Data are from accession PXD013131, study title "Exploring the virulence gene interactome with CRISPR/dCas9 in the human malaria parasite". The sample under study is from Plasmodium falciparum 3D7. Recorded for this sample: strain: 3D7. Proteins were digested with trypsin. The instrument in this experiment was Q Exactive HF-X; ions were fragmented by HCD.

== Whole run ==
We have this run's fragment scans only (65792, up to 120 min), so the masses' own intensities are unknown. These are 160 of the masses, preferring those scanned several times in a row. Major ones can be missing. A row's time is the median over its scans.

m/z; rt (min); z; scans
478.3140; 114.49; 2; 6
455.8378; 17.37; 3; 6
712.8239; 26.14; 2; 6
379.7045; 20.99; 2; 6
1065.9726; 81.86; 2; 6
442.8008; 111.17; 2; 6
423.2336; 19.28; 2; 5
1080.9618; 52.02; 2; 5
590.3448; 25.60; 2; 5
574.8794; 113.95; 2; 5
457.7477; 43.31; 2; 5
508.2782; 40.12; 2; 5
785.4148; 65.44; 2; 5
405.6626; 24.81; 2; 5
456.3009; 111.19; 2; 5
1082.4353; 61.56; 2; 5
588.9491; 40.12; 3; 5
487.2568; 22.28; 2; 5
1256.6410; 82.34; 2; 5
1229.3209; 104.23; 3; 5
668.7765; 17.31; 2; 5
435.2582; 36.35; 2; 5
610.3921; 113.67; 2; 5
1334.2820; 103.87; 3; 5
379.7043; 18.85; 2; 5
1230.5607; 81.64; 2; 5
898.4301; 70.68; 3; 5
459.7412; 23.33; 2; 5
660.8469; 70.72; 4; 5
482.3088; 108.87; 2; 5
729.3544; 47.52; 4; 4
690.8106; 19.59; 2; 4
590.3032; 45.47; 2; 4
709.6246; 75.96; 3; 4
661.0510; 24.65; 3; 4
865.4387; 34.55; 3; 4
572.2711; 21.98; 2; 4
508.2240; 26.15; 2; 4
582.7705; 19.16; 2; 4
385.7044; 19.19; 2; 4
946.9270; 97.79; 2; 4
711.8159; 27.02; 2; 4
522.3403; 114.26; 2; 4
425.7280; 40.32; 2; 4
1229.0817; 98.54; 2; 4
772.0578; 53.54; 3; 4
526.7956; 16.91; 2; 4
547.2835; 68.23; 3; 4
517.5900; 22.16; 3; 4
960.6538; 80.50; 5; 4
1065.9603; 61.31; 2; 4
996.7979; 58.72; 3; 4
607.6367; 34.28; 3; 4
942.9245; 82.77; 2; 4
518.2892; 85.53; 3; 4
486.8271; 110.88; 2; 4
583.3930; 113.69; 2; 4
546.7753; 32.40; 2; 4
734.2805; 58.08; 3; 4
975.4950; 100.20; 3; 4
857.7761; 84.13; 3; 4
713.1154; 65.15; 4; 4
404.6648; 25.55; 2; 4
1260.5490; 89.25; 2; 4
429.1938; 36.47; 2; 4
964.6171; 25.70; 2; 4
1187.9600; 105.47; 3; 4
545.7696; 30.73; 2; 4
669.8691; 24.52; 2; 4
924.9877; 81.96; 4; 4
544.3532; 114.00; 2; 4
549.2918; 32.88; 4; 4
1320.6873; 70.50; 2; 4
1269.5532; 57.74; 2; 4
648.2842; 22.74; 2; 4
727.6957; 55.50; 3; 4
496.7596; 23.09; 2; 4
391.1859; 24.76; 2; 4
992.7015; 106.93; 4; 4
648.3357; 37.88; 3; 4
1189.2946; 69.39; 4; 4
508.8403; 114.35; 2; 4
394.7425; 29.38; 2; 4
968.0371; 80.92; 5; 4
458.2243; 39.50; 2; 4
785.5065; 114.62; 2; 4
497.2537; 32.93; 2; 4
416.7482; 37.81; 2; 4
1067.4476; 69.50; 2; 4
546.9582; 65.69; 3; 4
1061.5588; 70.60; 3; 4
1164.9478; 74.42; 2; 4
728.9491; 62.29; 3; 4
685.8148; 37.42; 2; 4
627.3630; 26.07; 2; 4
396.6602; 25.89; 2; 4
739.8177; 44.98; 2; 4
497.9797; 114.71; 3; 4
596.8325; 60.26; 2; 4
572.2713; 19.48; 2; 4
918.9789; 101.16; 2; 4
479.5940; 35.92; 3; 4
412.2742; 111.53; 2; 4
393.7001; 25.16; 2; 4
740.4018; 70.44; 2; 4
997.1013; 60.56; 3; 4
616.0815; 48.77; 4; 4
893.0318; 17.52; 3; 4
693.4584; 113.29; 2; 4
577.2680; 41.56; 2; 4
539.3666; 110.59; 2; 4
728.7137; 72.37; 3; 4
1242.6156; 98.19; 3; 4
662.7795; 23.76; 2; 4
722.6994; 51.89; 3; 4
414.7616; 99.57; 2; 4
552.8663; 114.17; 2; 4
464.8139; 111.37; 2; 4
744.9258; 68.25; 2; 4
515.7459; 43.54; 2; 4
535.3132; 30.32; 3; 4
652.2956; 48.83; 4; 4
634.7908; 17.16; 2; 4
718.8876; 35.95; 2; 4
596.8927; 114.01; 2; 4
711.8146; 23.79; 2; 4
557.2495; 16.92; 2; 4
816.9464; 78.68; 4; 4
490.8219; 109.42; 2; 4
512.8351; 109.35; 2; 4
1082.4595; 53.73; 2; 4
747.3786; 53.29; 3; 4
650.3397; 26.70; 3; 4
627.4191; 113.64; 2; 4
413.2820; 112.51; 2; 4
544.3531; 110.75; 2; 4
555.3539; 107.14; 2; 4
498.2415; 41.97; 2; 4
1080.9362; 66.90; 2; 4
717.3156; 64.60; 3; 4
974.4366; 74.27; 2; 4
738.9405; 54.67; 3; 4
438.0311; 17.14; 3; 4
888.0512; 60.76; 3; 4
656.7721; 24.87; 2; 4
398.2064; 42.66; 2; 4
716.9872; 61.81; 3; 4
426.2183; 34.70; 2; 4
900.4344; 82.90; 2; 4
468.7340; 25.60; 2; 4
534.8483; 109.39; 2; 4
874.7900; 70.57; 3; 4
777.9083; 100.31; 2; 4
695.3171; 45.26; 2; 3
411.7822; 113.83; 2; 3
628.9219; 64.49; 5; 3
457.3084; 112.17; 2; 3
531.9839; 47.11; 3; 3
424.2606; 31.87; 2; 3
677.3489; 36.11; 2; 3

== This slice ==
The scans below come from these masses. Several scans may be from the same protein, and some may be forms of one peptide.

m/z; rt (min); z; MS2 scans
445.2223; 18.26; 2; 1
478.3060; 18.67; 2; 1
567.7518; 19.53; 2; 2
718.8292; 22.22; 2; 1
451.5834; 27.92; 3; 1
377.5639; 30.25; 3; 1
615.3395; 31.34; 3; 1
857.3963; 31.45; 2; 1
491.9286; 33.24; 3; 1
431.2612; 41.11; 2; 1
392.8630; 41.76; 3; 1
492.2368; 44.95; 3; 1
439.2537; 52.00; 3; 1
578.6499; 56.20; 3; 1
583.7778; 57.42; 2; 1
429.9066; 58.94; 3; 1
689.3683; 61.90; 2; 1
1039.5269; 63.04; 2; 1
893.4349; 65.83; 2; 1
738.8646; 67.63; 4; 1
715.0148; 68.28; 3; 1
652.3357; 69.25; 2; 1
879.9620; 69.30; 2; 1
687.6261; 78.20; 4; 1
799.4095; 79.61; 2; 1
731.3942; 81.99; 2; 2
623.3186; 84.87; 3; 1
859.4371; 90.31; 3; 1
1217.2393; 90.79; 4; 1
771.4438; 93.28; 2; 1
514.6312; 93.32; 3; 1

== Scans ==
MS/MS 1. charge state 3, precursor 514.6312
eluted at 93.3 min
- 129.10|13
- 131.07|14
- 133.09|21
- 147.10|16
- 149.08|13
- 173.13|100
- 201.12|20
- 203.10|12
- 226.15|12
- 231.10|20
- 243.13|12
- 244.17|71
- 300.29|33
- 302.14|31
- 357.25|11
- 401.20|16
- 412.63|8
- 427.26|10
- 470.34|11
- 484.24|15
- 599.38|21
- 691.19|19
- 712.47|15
Best match: SITEAVASALEIIPK (prob. 90%)
Protein: T-complex protein 1 subunit gamma (PF3D7_1229500, Q8I5C4)
What each peak is: a2 (173.13); y2 (244.17); internal TEA (302.14); y5 (599.38); b2 (201.12); internal TE (231.10); internal TEAV (401.20); y6 (712.47); b5-H2O (484.24); y1-H2O (129.10); internal TE-CO (203.10); y2-H2O (226.15); y3 (357.25); y4 (470.34); y8-NH3 2+ (427.26)

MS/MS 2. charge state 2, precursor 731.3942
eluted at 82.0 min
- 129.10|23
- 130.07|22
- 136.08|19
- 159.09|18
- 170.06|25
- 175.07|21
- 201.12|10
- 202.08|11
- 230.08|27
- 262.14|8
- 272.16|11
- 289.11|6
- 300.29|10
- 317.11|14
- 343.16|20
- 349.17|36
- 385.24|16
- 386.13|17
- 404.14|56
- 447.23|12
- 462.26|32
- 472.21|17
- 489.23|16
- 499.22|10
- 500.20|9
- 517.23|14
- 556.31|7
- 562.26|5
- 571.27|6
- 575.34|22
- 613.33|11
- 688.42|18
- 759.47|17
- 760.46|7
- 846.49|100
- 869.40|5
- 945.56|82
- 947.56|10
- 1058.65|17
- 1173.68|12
Best match: SSNDLVSALLLSDK (prob. 99%)
Protein: V-type proton ATPase subunit a, putative (PF3D7_0806800, Q8IAQ8)
What each peak is: y8 (846.49); y9 (945.56); b4 (404.14); y3 (349.17); y4 (462.26); internal ND (230.08); y1-H2O (129.10); y5 (575.34); b2 (175.07); internal NDL (343.16); y6 (688.42); y10 (1058.65); b4-H2O (386.13); y7 (759.47); a5 (489.23); internal SALL (385.24); b5 (517.23); internal SND (317.11); y11 (1173.68); internal SN (202.08); internal SAL (272.16); b5-H2O (499.22); internal LS (201.12); b5-NH3 (500.20); y2 (262.14); b3 (289.11)

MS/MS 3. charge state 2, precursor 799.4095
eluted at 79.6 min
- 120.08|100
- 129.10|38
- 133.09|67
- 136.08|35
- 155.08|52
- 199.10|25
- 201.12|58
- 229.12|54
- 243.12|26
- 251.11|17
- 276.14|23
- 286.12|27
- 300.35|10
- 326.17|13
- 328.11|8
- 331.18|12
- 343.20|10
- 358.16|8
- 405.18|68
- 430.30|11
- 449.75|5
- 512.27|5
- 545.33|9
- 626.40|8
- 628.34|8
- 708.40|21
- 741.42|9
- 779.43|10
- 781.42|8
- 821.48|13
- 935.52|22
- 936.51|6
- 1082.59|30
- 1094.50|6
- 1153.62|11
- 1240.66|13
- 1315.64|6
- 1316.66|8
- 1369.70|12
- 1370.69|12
Best match: VEESAFNLYDAIVK (prob. 99%)
Protein: Proteasome activator 28 subunit beta, putative (PF3D7_0907700, Q8I374)
What each peak is: immonium F (120.08); a2 (201.12); b2 (229.12); y1-H2O (129.10); immonium Y (136.08); y9 (1082.59); y8 (935.52); y6 (708.40); y11 (1240.66); y7 (821.48); y12 iso1 (1370.69); y12 (1369.70); y4 (430.30); y10 (1153.62); y5 (545.33); b3 (358.16)

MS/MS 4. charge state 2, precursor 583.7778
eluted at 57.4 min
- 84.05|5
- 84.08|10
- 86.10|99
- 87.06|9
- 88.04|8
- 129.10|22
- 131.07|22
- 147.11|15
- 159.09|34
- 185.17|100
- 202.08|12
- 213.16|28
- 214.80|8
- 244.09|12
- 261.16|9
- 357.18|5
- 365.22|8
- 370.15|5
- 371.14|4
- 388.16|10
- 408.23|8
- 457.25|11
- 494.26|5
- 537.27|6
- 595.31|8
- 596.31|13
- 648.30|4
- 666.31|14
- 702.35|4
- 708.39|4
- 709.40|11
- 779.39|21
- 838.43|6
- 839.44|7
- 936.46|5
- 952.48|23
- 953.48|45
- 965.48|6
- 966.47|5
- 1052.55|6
Best match: NSWIEEFNK (prob. 99%)
Protein: Prodrug activation and resistance esterase (PF3D7_0709700, Q8IBZ2)
What each peak is: immonium L/I (86.10); immonium W (159.09); y1-H2O (129.10); y6 (779.39); y1 (147.11); y5 (666.31); b2 (202.08); immonium K-NH3 (84.08); b3 (388.16); a1 (87.06); y2 (261.16); y3 (408.23); y4 (537.27); y7 (965.48); b3-H2O (370.15); immonium E-H2O (84.05); y5-H2O (648.30); b3-NH3 (371.14)

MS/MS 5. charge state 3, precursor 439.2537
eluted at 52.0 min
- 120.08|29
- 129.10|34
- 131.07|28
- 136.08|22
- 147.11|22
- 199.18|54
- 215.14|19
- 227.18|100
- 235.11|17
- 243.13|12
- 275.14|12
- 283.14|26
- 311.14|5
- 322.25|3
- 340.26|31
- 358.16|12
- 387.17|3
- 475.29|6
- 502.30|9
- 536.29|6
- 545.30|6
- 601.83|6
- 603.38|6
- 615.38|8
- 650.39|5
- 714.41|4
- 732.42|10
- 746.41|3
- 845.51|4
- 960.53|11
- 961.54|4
Best match: ILEDIEKNLTK (prob. 99%)
Protein: AP2 domain transcription factor, putative (PF3D7_1107800, Q8IIS4)
What each peak is: b2 (227.18); a2 (199.18); y1-H2O (129.10); y1 (147.11); internal LT (215.14); internal LE (243.13); internal LED (358.16); y8 (960.53); y6 (732.42); y10 2+ (601.83); y4 (475.29); y5 (603.38); y9-H2O 2+ (536.29); y7 (845.51); y6-H2O (714.41)

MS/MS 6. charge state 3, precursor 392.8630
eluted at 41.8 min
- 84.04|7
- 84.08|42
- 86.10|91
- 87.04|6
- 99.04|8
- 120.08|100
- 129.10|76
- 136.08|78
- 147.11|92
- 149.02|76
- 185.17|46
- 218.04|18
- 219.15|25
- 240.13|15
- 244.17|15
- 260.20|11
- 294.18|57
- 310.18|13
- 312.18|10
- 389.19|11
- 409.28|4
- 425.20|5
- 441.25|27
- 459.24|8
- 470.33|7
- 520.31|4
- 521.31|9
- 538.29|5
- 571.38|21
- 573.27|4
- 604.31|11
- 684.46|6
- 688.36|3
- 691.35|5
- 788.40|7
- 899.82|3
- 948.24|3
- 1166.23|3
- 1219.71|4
Best match: MKEPSYFFK (prob. 99%)
Protein: methionine--tRNA ligase (PF3D7_1034900, Q8IJ60)
What each peak is: immonium F (120.08); y1 (147.11); immonium Y (136.08); y1-H2O (129.10); y2 (294.18); immonium K-NH3 (84.08); y3 (441.25); b3 (389.19); y4 (604.31); immonium E-H2O (84.04); y6 (788.40); y5 (691.35); b5 (573.27)

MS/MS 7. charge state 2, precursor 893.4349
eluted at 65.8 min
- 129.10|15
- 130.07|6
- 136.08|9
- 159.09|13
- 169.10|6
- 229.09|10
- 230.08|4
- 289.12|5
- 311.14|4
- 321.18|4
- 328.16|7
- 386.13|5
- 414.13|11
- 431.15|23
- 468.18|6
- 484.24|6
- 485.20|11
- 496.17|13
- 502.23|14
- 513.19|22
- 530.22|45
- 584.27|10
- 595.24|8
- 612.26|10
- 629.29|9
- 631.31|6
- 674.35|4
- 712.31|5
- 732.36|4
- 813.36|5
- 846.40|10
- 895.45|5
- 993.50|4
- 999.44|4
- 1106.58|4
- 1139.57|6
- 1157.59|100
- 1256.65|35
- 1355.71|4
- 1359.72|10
Best match: SDNNVVPTINTFYSSK (prob. 99%)
Protein: Inner membrane complex protein 1f, putative (PF3D7_1351700, A0A5K1K988)
What each peak is: y10 (1157.59); b5 (530.22); y11 (1256.65); b4 (431.15); b5-NH3 (513.19); y1-H2O (129.10); a5 (502.23); b4-NH3 (414.13); b6-NH3 (612.26); internal NN (229.09); y7 (846.40); immonium Y (136.08); b6 (629.29); internal NNV (328.16); y5 (631.31); y10-H2O (1139.57); y4 (484.24); a3 (289.12); y6 (732.36); internal DN (230.08); y3 (321.18); internal FY (311.14); internal PTINTF (674.35); y12 (1355.71)

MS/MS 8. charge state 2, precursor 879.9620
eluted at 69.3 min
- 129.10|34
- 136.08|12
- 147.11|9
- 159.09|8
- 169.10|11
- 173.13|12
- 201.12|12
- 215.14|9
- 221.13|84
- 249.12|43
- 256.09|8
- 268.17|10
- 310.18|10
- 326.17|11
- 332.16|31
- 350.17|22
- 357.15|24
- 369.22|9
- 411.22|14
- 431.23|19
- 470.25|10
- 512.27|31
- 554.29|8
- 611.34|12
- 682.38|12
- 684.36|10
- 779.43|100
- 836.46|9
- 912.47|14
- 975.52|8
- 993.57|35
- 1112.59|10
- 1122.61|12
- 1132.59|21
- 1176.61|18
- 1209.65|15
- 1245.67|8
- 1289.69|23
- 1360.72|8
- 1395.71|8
Best match: NNQIINSDINTPFLR (prob. 90%)
Protein: protein-serine/threonine phosphatase (PF3D7_1012700, Q8IJR8)
What each peak is: b3 (357.15); y11 (1289.69); y10 (1176.61); y8 (975.52)
Further peaks fit a co-eluting peptide: TFTVTEKPEVIDASELTPAVTTYK (3+), giving y1 (147.11); b2 (249.12); y2 (310.18); b3 (350.17); y3 (411.22); y4 (512.27); y5 (611.34); y6 (682.38); y7 (779.43); y9 (993.57); y10 (1122.61); b10 (1132.59); b11 (1245.67)

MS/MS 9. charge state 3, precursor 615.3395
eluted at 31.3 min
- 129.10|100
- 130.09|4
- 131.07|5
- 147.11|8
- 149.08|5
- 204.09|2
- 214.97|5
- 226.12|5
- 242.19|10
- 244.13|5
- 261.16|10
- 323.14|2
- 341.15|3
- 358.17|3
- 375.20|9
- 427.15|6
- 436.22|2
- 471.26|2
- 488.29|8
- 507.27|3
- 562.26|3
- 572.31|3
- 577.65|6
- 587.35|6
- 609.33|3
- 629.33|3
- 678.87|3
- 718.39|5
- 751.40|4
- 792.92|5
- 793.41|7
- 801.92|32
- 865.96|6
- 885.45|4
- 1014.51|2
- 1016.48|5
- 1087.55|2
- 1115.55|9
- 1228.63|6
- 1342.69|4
Best match: IKTQEREQIMVLNNK (prob. 99%)
What each peak is: y1-H2O (129.10); y13 2+ (801.92); y2 (261.16); b2 (242.19); y3 (375.20); y1 (147.11); y4 (488.29); y13-NH3 2+ (793.41); y14 3+ (577.65); y5 (587.35); y14 2+ (865.96); y6 (718.39); y2-NH3 (244.13); y13-H2O 2+ (792.92); y1-NH3 (130.09); y12 2+ (751.40); precursor-H2O 3+ (609.33); b11 2+ (678.87); y3-NH3 (358.17); b8 2+ (507.27); b10 2+ (629.33); y4-NH3 (471.26)

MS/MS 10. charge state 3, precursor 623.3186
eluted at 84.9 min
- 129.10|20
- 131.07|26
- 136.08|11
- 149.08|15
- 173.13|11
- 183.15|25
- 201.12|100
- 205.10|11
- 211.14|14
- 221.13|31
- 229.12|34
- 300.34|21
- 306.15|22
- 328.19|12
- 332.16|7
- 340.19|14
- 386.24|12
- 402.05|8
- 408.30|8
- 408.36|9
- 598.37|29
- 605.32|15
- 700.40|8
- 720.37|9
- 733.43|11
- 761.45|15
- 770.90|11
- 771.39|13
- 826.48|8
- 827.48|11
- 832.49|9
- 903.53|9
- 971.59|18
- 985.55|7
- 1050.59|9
Best match: DIVTMEEFAVKLESTR (prob. 99%)
Protein: Casein kinase I (CK1, Q8IHZ9)
What each peak is: a2 (201.12); b2 (229.12); y5 (605.32); b3 (328.19); y13 2+ (770.90); y6 (733.43); y7 (832.49); y8 (903.53); y12 2+ (720.37); y9 (1050.59); internal VTM (332.16)

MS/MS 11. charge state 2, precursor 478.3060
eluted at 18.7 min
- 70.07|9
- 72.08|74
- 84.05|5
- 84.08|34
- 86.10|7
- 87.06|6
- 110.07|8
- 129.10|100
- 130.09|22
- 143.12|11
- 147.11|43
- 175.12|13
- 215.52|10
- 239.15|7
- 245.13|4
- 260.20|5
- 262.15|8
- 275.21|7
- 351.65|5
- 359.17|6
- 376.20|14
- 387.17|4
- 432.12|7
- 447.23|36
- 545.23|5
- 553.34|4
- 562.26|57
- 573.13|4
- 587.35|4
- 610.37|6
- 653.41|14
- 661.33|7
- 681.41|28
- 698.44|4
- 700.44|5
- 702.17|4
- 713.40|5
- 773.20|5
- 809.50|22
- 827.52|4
Best match: VRLPSGAKK (prob. 99%)
Protein: 60S ribosomal protein L2 (PF3D7_0516900, Q8I3T9)
What each peak is: y1-H2O (129.10); immonium V (72.08); y1 (147.11); immonium K-NH3 (84.08); b7 (681.41); y1-NH3 (130.09); b8 (809.50); a7 (653.41); immonium P (70.07); immonium L/I (86.10); b2-NH3 (239.15); y2 (275.21); b6 (610.37); y7 (700.44); y6 (587.35); b5 (553.34)

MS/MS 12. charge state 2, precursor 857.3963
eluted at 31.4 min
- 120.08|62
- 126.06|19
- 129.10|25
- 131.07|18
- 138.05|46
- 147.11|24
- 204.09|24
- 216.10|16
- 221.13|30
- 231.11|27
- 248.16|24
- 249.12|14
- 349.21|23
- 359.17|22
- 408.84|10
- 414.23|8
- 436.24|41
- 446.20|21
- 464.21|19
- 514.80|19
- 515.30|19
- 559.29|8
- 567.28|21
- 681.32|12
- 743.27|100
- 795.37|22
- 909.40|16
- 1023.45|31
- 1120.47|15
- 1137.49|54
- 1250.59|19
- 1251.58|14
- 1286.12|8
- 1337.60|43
Best match: FTQSLNNNNNMSTTK (prob. 99%)
Protein: Inner membrane complex protein 1f, putative (PF3D7_1351700, A0A5K1K988)
What each peak is: immonium F (120.08); y10 (1137.49); y12 (1337.60); y4 (436.24); y9 (1023.45); a2 (221.13); b2-H2O (231.11); y1-H2O (129.10); y1 (147.11); y2 (248.16); y3 (349.21); b3-H2O (359.17); y7 (795.37); b4-H2O (446.20); y5 (567.28); b4 (464.21); y11 (1250.59); y8 (909.40); internal QS (216.10); y10-NH3 (1120.47); b2 (249.12); y6 (681.32); b5-H2O (559.29)

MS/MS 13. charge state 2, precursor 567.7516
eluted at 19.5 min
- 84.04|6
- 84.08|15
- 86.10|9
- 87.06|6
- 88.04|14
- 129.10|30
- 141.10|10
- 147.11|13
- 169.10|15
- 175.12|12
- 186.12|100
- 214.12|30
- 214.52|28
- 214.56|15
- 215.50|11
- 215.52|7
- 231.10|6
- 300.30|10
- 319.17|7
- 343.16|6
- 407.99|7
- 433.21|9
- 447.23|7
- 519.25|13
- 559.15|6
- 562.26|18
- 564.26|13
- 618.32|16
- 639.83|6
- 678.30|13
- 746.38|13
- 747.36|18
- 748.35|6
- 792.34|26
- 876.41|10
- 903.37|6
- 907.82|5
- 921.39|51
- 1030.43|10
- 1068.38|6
Best match: NVENNMNSGR (prob. 99%)
Protein: Inner membrane complex protein 1f, putative (PF3D7_1351700, A0A5K1K988)
What each peak is: a2 (186.12); y8 (921.39); b2 (214.12); y7 (792.34); y6 (678.30); y5 (564.26); y1 (175.12); y4 (433.21); y3 (319.17); a1 (87.06); b3 (343.16); immonium E-H2O (84.04); b8 (903.37)

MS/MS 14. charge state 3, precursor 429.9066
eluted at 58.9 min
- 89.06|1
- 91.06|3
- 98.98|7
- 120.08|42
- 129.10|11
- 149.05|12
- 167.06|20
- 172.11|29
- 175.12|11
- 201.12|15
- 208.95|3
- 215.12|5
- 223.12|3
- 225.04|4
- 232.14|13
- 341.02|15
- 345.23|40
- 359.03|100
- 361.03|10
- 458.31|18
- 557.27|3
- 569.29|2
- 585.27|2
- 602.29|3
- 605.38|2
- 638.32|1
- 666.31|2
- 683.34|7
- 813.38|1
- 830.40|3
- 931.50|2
Best match: DIKPDNFLIGR (prob. 99%)
Protein: Casein kinase I (CK1, Q8IHZ9)
What each peak is: immonium F (120.08); y3 (345.23); y4 (458.31); a2 (201.12); y2 (232.14); y1 (175.12); b6 (683.34); y2-NH3 (215.12); b7 (830.40); b6-NH3 (666.31); y5 (605.38); b5 (569.29); y8 (931.50); b7-NH3 (813.38)

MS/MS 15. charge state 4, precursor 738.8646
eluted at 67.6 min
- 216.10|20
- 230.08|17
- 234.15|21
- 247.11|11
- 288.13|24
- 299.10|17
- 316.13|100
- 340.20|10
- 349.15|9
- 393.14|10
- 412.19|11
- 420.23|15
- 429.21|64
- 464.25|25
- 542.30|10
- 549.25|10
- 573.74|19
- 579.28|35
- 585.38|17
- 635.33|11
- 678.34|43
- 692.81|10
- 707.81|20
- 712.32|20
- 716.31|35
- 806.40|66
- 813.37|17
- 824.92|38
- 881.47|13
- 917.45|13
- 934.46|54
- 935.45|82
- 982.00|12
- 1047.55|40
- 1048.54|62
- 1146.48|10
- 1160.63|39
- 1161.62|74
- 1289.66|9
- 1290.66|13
Best match: NDYGQLGIENSIGDLYSHEVYPNKVK (prob. 60%); alternatively anything else (prob. 40%)
Protein: UVB-resistance protein UVR8 homologue (PF3D7_1137400, Q8IHZ1), if the peptide is right
What each peak is: y14 2+ (824.92); b2 (230.08); y5 (585.38); y15 2+ (881.47); y17 2+ (982.00); b3 (393.14)
Further peaks fit a co-eluting peptide: WELLQQVDTSTR (2+), giving b2 (316.13); b3 (429.21); y4 (464.25); y5 (579.28); y6 (678.34); y7 (806.40); y8 (934.46); y9 (1047.55); y10 (1160.63)

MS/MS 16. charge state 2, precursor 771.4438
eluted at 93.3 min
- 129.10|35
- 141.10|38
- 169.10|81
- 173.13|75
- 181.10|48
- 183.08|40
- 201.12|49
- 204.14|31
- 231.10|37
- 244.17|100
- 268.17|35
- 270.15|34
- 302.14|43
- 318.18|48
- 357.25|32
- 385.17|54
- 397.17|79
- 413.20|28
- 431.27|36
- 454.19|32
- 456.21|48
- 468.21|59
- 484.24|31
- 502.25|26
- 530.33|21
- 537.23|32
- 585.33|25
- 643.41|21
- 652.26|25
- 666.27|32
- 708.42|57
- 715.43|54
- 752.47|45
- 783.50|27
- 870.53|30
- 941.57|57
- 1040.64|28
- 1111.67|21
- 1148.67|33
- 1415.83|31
The same neutral mass as scan 1, at another charge and at about the same time. Shared peaks include scan 1's b2, y2 and y3.
Best match: SITEAVASALEIIPK (prob. 99%)
Protein: T-complex protein 1 subunit gamma (PF3D7_1229500, Q8I5C4)
What each peak is: y2 (244.17); a2 (173.13); y9 (941.57); b2 (201.12); internal TEA (302.14); y1-H2O (129.10); y3 (357.25); b5-H2O (484.24); y8 (870.53); y10 (1040.64); b4-H2O (413.20); y7 (783.50); b5 (502.25); y11 (1111.67)

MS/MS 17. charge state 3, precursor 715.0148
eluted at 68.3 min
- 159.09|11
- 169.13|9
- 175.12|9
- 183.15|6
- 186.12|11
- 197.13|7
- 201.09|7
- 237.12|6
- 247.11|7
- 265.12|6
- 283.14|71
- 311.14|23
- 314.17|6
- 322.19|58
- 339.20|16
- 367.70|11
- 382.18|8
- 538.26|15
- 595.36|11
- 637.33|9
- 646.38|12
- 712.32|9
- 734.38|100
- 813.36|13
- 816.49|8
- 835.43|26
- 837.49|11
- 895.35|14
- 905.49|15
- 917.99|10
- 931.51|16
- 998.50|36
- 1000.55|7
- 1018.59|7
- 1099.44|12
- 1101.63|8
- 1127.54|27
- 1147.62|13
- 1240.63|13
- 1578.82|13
Best match: HEQEGGQEFGIDGITGDIIK (prob. 90%)
Protein: T-complex protein 1 subunit gamma (PF3D7_1229500, Q8I5C4)
What each peak is: y9 (931.51); b8 (895.35); y6 (646.38); b10 (1099.44); y11 (1101.63); y8 (816.49)
Further peaks fit a co-eluting peptide: FYAGKPLQIEYTPVTDFR (3+), giving y1 (175.12); b2 (311.14); y2 (322.19); b3 (382.18); y4 (538.26); y6 (734.38); y7 (835.43); b8 (905.49); y8 (998.50); y9 (1127.54); b10 (1147.62); y10 (1240.63); y13 (1578.82)

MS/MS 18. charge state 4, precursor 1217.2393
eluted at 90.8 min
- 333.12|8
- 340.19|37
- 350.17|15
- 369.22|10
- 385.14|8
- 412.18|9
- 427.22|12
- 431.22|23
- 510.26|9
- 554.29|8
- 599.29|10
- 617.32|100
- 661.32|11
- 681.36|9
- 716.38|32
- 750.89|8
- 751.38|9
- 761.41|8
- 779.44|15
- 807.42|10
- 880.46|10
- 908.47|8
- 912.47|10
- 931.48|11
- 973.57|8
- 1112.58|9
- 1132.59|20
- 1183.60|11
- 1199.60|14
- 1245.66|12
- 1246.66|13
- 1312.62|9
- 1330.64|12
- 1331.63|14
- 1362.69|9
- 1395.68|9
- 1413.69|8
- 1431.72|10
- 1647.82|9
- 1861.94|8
Best match: not identified

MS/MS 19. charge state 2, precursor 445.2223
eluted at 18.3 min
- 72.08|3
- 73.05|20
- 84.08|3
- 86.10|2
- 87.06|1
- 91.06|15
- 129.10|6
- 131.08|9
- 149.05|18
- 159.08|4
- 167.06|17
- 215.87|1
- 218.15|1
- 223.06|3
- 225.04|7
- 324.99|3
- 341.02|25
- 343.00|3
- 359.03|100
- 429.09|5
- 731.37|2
Best match: SAGDNINAK (prob. 90%)
Protein: 60S ribosomal protein L30e, putative (PF3D7_1019400, Q8IJK8)
What each peak is: a2 (131.08); y1-H2O (129.10); b2 (159.08); immonium K-NH3 (84.08); y7 (731.37); immonium L/I (86.10); immonium N (87.06); y2 (218.15)

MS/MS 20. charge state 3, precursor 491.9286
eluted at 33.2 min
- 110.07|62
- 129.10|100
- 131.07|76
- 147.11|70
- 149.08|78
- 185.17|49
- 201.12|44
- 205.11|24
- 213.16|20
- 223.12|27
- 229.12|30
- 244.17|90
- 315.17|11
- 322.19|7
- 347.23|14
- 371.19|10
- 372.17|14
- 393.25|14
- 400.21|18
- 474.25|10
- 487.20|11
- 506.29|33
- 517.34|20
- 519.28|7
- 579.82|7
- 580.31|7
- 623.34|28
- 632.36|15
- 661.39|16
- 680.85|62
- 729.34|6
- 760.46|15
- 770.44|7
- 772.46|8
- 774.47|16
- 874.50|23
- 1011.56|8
Best match: LDSFHNKDGLSLK (prob. 99%)
Protein: Prodrug activation and resistance esterase (PF3D7_0709700, Q8IBZ2)
What each peak is: y1-H2O (129.10); y1 (147.11); y12 2+ (680.85); immonium H (110.07); a2 (201.12); y9 2+ (506.29); b2 (229.12); y11 2+ (623.34); y8 (874.50); y5 (517.34); y6 (632.36); y7 (760.46); y3 (347.23); internal SFH (372.17); y9 (1011.56); y10 2+ (579.82)

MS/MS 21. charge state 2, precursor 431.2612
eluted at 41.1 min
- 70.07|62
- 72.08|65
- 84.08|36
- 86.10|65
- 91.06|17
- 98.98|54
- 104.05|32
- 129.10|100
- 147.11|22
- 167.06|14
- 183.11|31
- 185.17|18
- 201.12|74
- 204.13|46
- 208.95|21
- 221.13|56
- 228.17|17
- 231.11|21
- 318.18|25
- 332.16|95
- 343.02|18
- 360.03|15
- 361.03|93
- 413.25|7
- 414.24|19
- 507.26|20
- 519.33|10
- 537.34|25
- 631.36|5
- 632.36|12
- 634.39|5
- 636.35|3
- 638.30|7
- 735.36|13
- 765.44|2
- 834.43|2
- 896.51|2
Best match: unidentified

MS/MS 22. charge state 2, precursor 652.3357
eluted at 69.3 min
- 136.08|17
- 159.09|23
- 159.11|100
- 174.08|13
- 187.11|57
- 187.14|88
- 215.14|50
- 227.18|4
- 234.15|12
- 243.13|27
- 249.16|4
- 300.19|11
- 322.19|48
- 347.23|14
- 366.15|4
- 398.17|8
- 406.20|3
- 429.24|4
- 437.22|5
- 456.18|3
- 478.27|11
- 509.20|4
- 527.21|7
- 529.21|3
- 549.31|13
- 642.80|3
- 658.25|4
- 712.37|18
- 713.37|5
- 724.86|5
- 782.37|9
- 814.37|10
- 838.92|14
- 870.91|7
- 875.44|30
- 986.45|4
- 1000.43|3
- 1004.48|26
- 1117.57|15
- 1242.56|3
Best match: SVIEYYAMLSK (prob. 99%)
Protein: 60S ribosomal protein L30e, putative (PF3D7_1019400, Q8IJK8)
What each peak is: a2 (159.11); b2 (187.11); internal IE-CO (215.14); y7 (875.44); internal IE (243.13); y8 (1004.48); y6 (712.37); immonium Y (136.08); y9 (1117.57); y3 (347.23); y5 (549.31); y2 (234.15); y4 (478.27); b3 (300.19); internal YYA (398.17); internal EYYA (527.21); internal YAM (366.15); b4 (429.24); internal IEY (406.20); internal EYY (456.18); internal YYAM (529.21)

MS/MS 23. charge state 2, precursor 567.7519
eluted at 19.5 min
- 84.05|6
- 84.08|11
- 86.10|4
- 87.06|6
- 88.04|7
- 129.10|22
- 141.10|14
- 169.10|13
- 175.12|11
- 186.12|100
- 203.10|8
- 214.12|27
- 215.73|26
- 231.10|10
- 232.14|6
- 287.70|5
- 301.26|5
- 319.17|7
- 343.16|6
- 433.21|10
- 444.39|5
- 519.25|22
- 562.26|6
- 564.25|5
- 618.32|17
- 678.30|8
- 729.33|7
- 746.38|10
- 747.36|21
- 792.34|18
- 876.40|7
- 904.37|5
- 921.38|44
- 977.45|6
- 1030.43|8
Same precursor as scan 13 and at about the same time. Shared peaks include that scan's b3, y1, y3, y4, y5, y6, y7 and y8.
Best match: NVENNMNSGR (prob. 99%)
Protein: Inner membrane complex protein 1f, putative (PF3D7_1351700, A0A5K1K988)
What each peak is: a2 (186.12); y8 (921.38); b2 (214.12); y7 (792.34); y1 (175.12); y4 (433.21); y6 (678.30); y3 (319.17); immonium E-H2O (84.05); b3 (343.16); a1 (87.06); y2 (232.14); y8-NH3 (904.37); y5 (564.25)

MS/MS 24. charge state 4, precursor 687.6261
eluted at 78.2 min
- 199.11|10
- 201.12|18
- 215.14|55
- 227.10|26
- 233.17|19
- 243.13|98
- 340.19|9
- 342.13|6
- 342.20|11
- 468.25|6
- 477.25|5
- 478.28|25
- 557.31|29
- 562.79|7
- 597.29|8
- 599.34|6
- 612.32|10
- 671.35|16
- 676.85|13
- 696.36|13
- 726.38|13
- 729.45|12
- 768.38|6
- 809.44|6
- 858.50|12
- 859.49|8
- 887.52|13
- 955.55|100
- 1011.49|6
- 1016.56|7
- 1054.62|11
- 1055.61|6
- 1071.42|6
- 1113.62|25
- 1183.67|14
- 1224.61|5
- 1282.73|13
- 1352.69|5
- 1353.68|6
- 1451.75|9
Best match: IEVPELHYQDKIVEVPELQEVIK (prob. 90%)
Protein: Inner membrane complex protein 1f, putative (PF3D7_1351700, A0A5K1K988)
What each peak is: y8 (955.55); b2 (243.13); a2 (215.14); internal PE (227.10); y8 2+ (478.28); y10 (1183.67); y11 (1282.73); internal PELQEV (696.36); b11 2+ (676.85); y7 (858.50); y6 (729.45); y9 (1054.62); b3 (342.20); internal PE-CO (199.11); internal PEL (340.19); internal PELQE (597.29); y5-NH3 (599.34); internal PELQ (468.25); b11 iso1 (1353.68); internal PELH (477.25); b11 (1352.69)

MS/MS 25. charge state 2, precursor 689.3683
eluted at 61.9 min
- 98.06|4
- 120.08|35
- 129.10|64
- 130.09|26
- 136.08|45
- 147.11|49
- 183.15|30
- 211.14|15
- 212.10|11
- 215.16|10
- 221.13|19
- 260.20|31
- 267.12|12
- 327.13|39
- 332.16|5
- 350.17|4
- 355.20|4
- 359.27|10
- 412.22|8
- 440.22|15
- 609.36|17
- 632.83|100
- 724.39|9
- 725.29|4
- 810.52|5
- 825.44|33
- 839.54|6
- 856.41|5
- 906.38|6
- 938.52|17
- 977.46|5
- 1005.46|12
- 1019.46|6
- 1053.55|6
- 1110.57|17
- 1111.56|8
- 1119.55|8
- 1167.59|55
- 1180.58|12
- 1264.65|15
Best match: IPGGDITDSYVLK (prob. 99%)
Protein: T-complex protein 1 subunit gamma (PF3D7_1229500, Q8I5C4)
What each peak is: y12 2+ (632.83); y1-H2O (129.10); y11 (1167.59); y1 (147.11); immonium Y (136.08); internal PGGD (327.13); y7 (825.44); y2 (260.20); a2 (183.15); y1-NH3 (130.09); y5 (609.36); y8 (938.52); y10 (1110.57); y12 (1264.65); b5 (440.22); b2 (211.14); internal PGG (212.10); y3 (359.27); y6 (724.39); a5 (412.22); b10 (1019.46); y9 (1053.55); b9 (856.41); internal SYV-H2O (332.16); internal SYV (350.17)

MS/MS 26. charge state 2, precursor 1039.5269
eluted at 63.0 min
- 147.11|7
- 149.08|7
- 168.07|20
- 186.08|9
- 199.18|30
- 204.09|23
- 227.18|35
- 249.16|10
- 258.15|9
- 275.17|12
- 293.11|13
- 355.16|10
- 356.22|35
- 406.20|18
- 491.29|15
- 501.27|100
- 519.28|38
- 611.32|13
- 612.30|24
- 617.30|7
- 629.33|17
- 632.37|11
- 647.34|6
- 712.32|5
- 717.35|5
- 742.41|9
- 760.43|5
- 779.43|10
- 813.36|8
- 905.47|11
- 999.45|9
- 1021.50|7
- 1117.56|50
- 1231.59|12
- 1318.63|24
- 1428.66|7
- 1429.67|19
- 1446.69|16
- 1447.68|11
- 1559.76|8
Best match: LIEYIQSNPDYIQPEQK (prob. 99%)
Protein: methionine--tRNA ligase (PF3D7_1034900, Q8IJ60)
What each peak is: y4 (501.27); y9 (1117.56); b4 (519.28); b3 (356.22); b2 (227.18); a2 (199.18); y11 (1318.63); y5-NH3 (612.30); y12-NH3 (1429.67); internal IEY (406.20); y5 (629.33); y12 (1446.69); a4 (491.29); internal EY (293.11); y5-H2O (611.32); y10 (1231.59); y2 (275.17); b5 (632.37); y7 (905.47); internal QPE (355.16); y6 (742.41); y2-NH3 (258.15); y1 (147.11); internal PDYIQ (617.30); y12-H2O (1428.66); b6 (760.43)

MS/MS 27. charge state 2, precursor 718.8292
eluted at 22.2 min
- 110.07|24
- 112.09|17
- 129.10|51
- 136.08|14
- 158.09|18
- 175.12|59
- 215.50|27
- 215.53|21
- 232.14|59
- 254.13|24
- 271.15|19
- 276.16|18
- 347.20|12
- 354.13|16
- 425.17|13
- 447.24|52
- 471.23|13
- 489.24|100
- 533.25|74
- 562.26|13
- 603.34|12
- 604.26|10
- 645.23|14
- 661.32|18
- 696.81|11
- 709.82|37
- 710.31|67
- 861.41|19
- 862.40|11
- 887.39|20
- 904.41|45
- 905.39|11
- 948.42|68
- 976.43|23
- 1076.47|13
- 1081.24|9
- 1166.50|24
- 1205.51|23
Best match: NRFDQTADQEGR (prob. 99%)
Protein: Casein kinase I (CK1, Q8IHZ9)
What each peak is: y4 (489.24); b4 (533.25); b8 (948.42); precursor-NH3 2+ (710.31); y1 (175.12); y2 (232.14); y8 (904.41); precursor-H2O 2+ (709.82); b2-NH3 (254.13); y10 (1166.50); b10 (1205.51); y8-NH3 (887.39); b2 (271.15); y1-NH3 (158.09); b5 (661.32); immonium R-NH3 (112.09); b9 (1076.47); y4-H2O (471.23); y5 (604.26)

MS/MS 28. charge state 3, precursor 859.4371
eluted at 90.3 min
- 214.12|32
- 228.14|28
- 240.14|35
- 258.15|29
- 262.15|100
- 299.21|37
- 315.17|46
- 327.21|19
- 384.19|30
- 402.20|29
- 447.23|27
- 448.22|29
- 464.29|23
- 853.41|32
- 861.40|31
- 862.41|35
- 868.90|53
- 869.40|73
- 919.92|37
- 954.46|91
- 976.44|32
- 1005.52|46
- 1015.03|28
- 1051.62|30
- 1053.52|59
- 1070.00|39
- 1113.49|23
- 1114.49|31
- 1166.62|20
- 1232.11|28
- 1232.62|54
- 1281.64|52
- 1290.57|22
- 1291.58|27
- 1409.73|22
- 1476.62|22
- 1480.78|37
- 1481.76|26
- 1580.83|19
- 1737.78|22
Best match: LGSGSFGDIYVAKDIVTMEEFAVK (prob. 99%)
Protein: Casein kinase I (CK1, Q8IHZ9)
What each peak is: y8 (954.46); y9 (1053.52); y11 (1281.64); b4 (315.17); y18-H2O 2+ (1005.52); y13 (1480.78); y3-H2O (299.21); b3-H2O (240.14); y7 (853.41); b5-H2O (384.19); b5 (402.20); b3 (258.15); y23 2+ (1232.11); y4 (464.29); y12 (1409.73); y10 (1166.62)

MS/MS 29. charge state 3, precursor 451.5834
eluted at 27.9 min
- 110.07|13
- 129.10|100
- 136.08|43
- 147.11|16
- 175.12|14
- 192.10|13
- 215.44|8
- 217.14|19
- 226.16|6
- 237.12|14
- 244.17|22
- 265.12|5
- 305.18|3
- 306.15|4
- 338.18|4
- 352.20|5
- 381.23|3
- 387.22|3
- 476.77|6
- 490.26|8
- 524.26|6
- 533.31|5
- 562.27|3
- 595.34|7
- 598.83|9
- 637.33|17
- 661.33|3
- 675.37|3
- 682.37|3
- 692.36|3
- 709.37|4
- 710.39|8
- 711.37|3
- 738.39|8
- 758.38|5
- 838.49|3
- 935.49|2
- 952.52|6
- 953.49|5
Best match: GVMINKDITHPK (prob. 99%)
Protein: T-complex protein 1 subunit gamma (PF3D7_1229500, Q8I5C4)
What each peak is: a2 (129.10); y2 (244.17); y1 (147.11); immonium H (110.07); y10 2+ (598.83); y6 (710.39); y8 2+ (476.77); y2-H2O (226.16); y8 (952.52); y9 2+ (533.31); b7 (758.38); internal ITH (352.20); y3 (381.23); y7 (838.49); y8-NH3 (935.49)

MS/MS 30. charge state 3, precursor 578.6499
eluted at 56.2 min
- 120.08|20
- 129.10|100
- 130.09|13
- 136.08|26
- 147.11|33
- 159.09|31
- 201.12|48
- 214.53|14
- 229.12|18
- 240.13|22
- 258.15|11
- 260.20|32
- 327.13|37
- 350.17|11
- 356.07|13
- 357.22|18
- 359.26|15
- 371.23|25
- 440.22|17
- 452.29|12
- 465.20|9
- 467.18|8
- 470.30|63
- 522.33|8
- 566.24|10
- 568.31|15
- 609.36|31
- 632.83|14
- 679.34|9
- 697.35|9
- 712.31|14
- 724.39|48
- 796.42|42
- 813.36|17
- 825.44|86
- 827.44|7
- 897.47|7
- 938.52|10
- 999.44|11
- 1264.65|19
Against scan 25, this peptide measures about 356.21 Da heavier. The peaks in common include scan 25's y2, y3, y5, y6, y7, y8, y12 and y12 2+. Shifted by that mass: scan 25's b5 to 796.42 (b8 here).
Best match: VEKIPGGDITDSYVLK (prob. 99%)
Protein: T-complex protein 1 subunit gamma (PF3D7_1229500, Q8I5C4)
What each peak is: y1-H2O (129.10); y7 (825.44); b4 (470.30); a2 (201.12); y6 (724.39); b8 (796.42); internal PGGD (327.13); y1 (147.11); y2 (260.20); y5 (609.36); immonium Y (136.08); internal EKI (371.23); internal EK-H2O (240.13); y12 (1264.65); b2 (229.12); b3 (357.22); internal PGGDI (440.22); y3 (359.26); y12 2+ (632.83); y1-NH3 (130.09); b4-H2O (452.29); internal SYV (350.17); internal EK (258.15); y8 (938.52); internal DSYV (465.20); b13-H2O 2+ (679.34); y4 (522.33); internal TDSY (467.18)

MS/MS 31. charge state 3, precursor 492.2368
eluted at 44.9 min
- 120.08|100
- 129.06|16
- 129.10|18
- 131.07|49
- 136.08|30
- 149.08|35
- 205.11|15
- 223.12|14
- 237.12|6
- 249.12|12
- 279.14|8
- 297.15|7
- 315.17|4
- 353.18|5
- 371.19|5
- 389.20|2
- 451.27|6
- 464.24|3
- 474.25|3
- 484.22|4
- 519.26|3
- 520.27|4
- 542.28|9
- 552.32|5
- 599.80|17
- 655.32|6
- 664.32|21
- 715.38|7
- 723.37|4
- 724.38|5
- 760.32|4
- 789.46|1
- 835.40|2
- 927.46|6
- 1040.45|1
Best match: FEDRPDYTYLR (prob. 99%)
Protein: Casein kinase I (CK1, Q8IHZ9)
What each peak is: immonium F (120.08); immonium Y (136.08); y10 2+ (664.32); y9 2+ (599.80); a2 (249.12); y8 2+ (542.28); y5 (715.38); y3 (451.27); y10-H2O 2+ (655.32); y7 (927.46); y4 (552.32); b6 (760.32); internal DRPD (484.22); y7 2+ (464.24)

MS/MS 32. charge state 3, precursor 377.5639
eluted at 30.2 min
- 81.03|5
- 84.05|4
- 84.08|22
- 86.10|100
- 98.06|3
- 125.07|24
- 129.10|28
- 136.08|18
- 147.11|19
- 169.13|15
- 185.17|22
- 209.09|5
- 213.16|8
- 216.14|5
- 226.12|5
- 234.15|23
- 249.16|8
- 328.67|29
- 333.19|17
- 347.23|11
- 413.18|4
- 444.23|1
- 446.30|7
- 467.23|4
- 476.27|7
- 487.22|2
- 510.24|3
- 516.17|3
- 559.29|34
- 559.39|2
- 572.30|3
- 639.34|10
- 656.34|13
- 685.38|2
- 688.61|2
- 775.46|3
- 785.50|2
Best match: INKDTLVISK (prob. 99%)
Protein: Transmembrane emp24 domain-containing protein, putative (PF3D7_1333300, Q8IDZ5)
What each peak is: immonium L/I (86.10); y1-H2O (129.10); y2 (234.15); immonium K-NH3 (84.08); y1 (147.11); y3 (347.23); y4 (446.30); y2-H2O (216.14); b5 (572.30); y7 (775.46); y5 (559.39); b6 (685.38)

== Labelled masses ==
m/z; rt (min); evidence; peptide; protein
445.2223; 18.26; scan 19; SAGDNINAK; 60S ribosomal protein L30e, putative (Q8IJK8)
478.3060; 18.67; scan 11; VRLPSGAKK; 60S ribosomal protein L2 (Q8I3T9)
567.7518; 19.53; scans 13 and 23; NVENNMNSGR; Inner membrane complex protein 1f, putative (A0A5K1K988)
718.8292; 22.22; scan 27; NRFDQTADQEGR; CK1
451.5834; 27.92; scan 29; GVMINKDITHPK; T-complex protein 1 subunit gamma (Q8I5C4)
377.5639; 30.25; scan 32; INKDTLVISK; Transmembrane emp24 domain-containing protein, putative (Q8IDZ5)
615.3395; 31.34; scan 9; IKTQEREQIMVLNNK; -
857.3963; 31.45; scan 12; FTQSLNNNNNMSTTK; Inner membrane complex protein 1f, putative (A0A5K1K988)
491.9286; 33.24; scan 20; LDSFHNKDGLSLK; Prodrug activation and resistance esterase (Q8IBZ2)
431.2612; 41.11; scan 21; no label; -
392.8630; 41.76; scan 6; MKEPSYFFK; methionine--tRNA ligase (Q8IJ60)
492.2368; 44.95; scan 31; FEDRPDYTYLR; CK1
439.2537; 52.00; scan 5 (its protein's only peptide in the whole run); ILEDIEKNLTK; AP2 domain transcription factor, putative (Q8IIS4) (rests on one peptide)
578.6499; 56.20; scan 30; VEKIPGGDITDSYVLK; T-complex protein 1 subunit gamma (Q8I5C4)
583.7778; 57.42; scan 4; NSWIEEFNK; Prodrug activation and resistance esterase (Q8IBZ2)
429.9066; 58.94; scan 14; DIKPDNFLIGR; CK1
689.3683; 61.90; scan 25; IPGGDITDSYVLK; T-complex protein 1 subunit gamma (Q8I5C4)
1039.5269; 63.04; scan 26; LIEYIQSNPDYIQPEQK; methionine--tRNA ligase (Q8IJ60)
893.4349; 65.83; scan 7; SDNNVVPTINTFYSSK; Inner membrane complex protein 1f, putative (A0A5K1K988)
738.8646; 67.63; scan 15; NDYGQLGIENSIGDLYSHEVYPNKVK (uncertain); UVB-resistance protein UVR8 homologue (Q8IHZ1), if the peptide is right
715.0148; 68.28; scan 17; HEQEGGQEFGIDGITGDIIK; T-complex protein 1 subunit gamma (Q8I5C4)
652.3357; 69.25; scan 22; SVIEYYAMLSK; 60S ribosomal protein L30e, putative (Q8IJK8)
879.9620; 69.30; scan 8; NNQIINSDINTPFLR; protein-serine/threonine phosphatase (Q8IJR8)
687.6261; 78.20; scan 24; IEVPELHYQDKIVEVPELQEVIK; Inner membrane complex protein 1f, putative (A0A5K1K988)
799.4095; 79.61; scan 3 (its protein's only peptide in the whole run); VEESAFNLYDAIVK; Proteasome activator 28 subunit beta, putative (Q8I374) (rests on one peptide)
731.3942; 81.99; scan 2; SSNDLVSALLLSDK; V-type proton ATPase subunit a, putative (Q8IAQ8)
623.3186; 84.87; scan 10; DIVTMEEFAVKLESTR; CK1
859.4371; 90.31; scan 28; LGSGSFGDIYVAKDIVTMEEFAVK; CK1
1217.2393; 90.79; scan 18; no label; -
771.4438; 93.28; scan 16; SITEAVASALEIIPK; T-complex protein 1 subunit gamma (Q8I5C4)
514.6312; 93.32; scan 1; SITEAVASALEIIPK; T-complex protein 1 subunit gamma (Q8I5C4)

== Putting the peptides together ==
- Scans 1, 16, 17, 25, 29 and 30: 5 peptides of T-complex protein 1 subunit gamma (PF3D7_1229500, Q8I5C4). These scans cover residues 203-230, 437-451 and 472-491 of its 542 residues.
- Scans 4 and 20: 2 peptides of Prodrug activation and resistance esterase (PF3D7_0709700, Q8IBZ2). These scans cover residues 28-40 and 93-101 of its 368 residues.
- Scans 6 and 26: 2 peptides of methionine--tRNA ligase (PF3D7_1034900, Q8IJ60). These scans cover residues 376-384 and 392-408 of its 889 residues.
- Scans 7, 12, 13, 23 and 24: 4 peptides of Inner membrane complex protein 1f, putative (PF3D7_1351700, A0A5K1K988). These scans cover residues 484-499, 641-663, 842-851 and 935-949 of its 1318 residues.
- Scans 10, 14, 27, 28 and 31: 5 peptides of Casein kinase I (CK1, Q8IHZ9). These scans cover residues 15-43, 128-138, 260-270 and 308-319 of its 324 residues.
- Scans 19 and 22: 2 peptides of 60S ribosomal protein L30e, putative (PF3D7_1019400, Q8IJK8). These scans cover residues 8-16 and 57-67 of its 108 residues.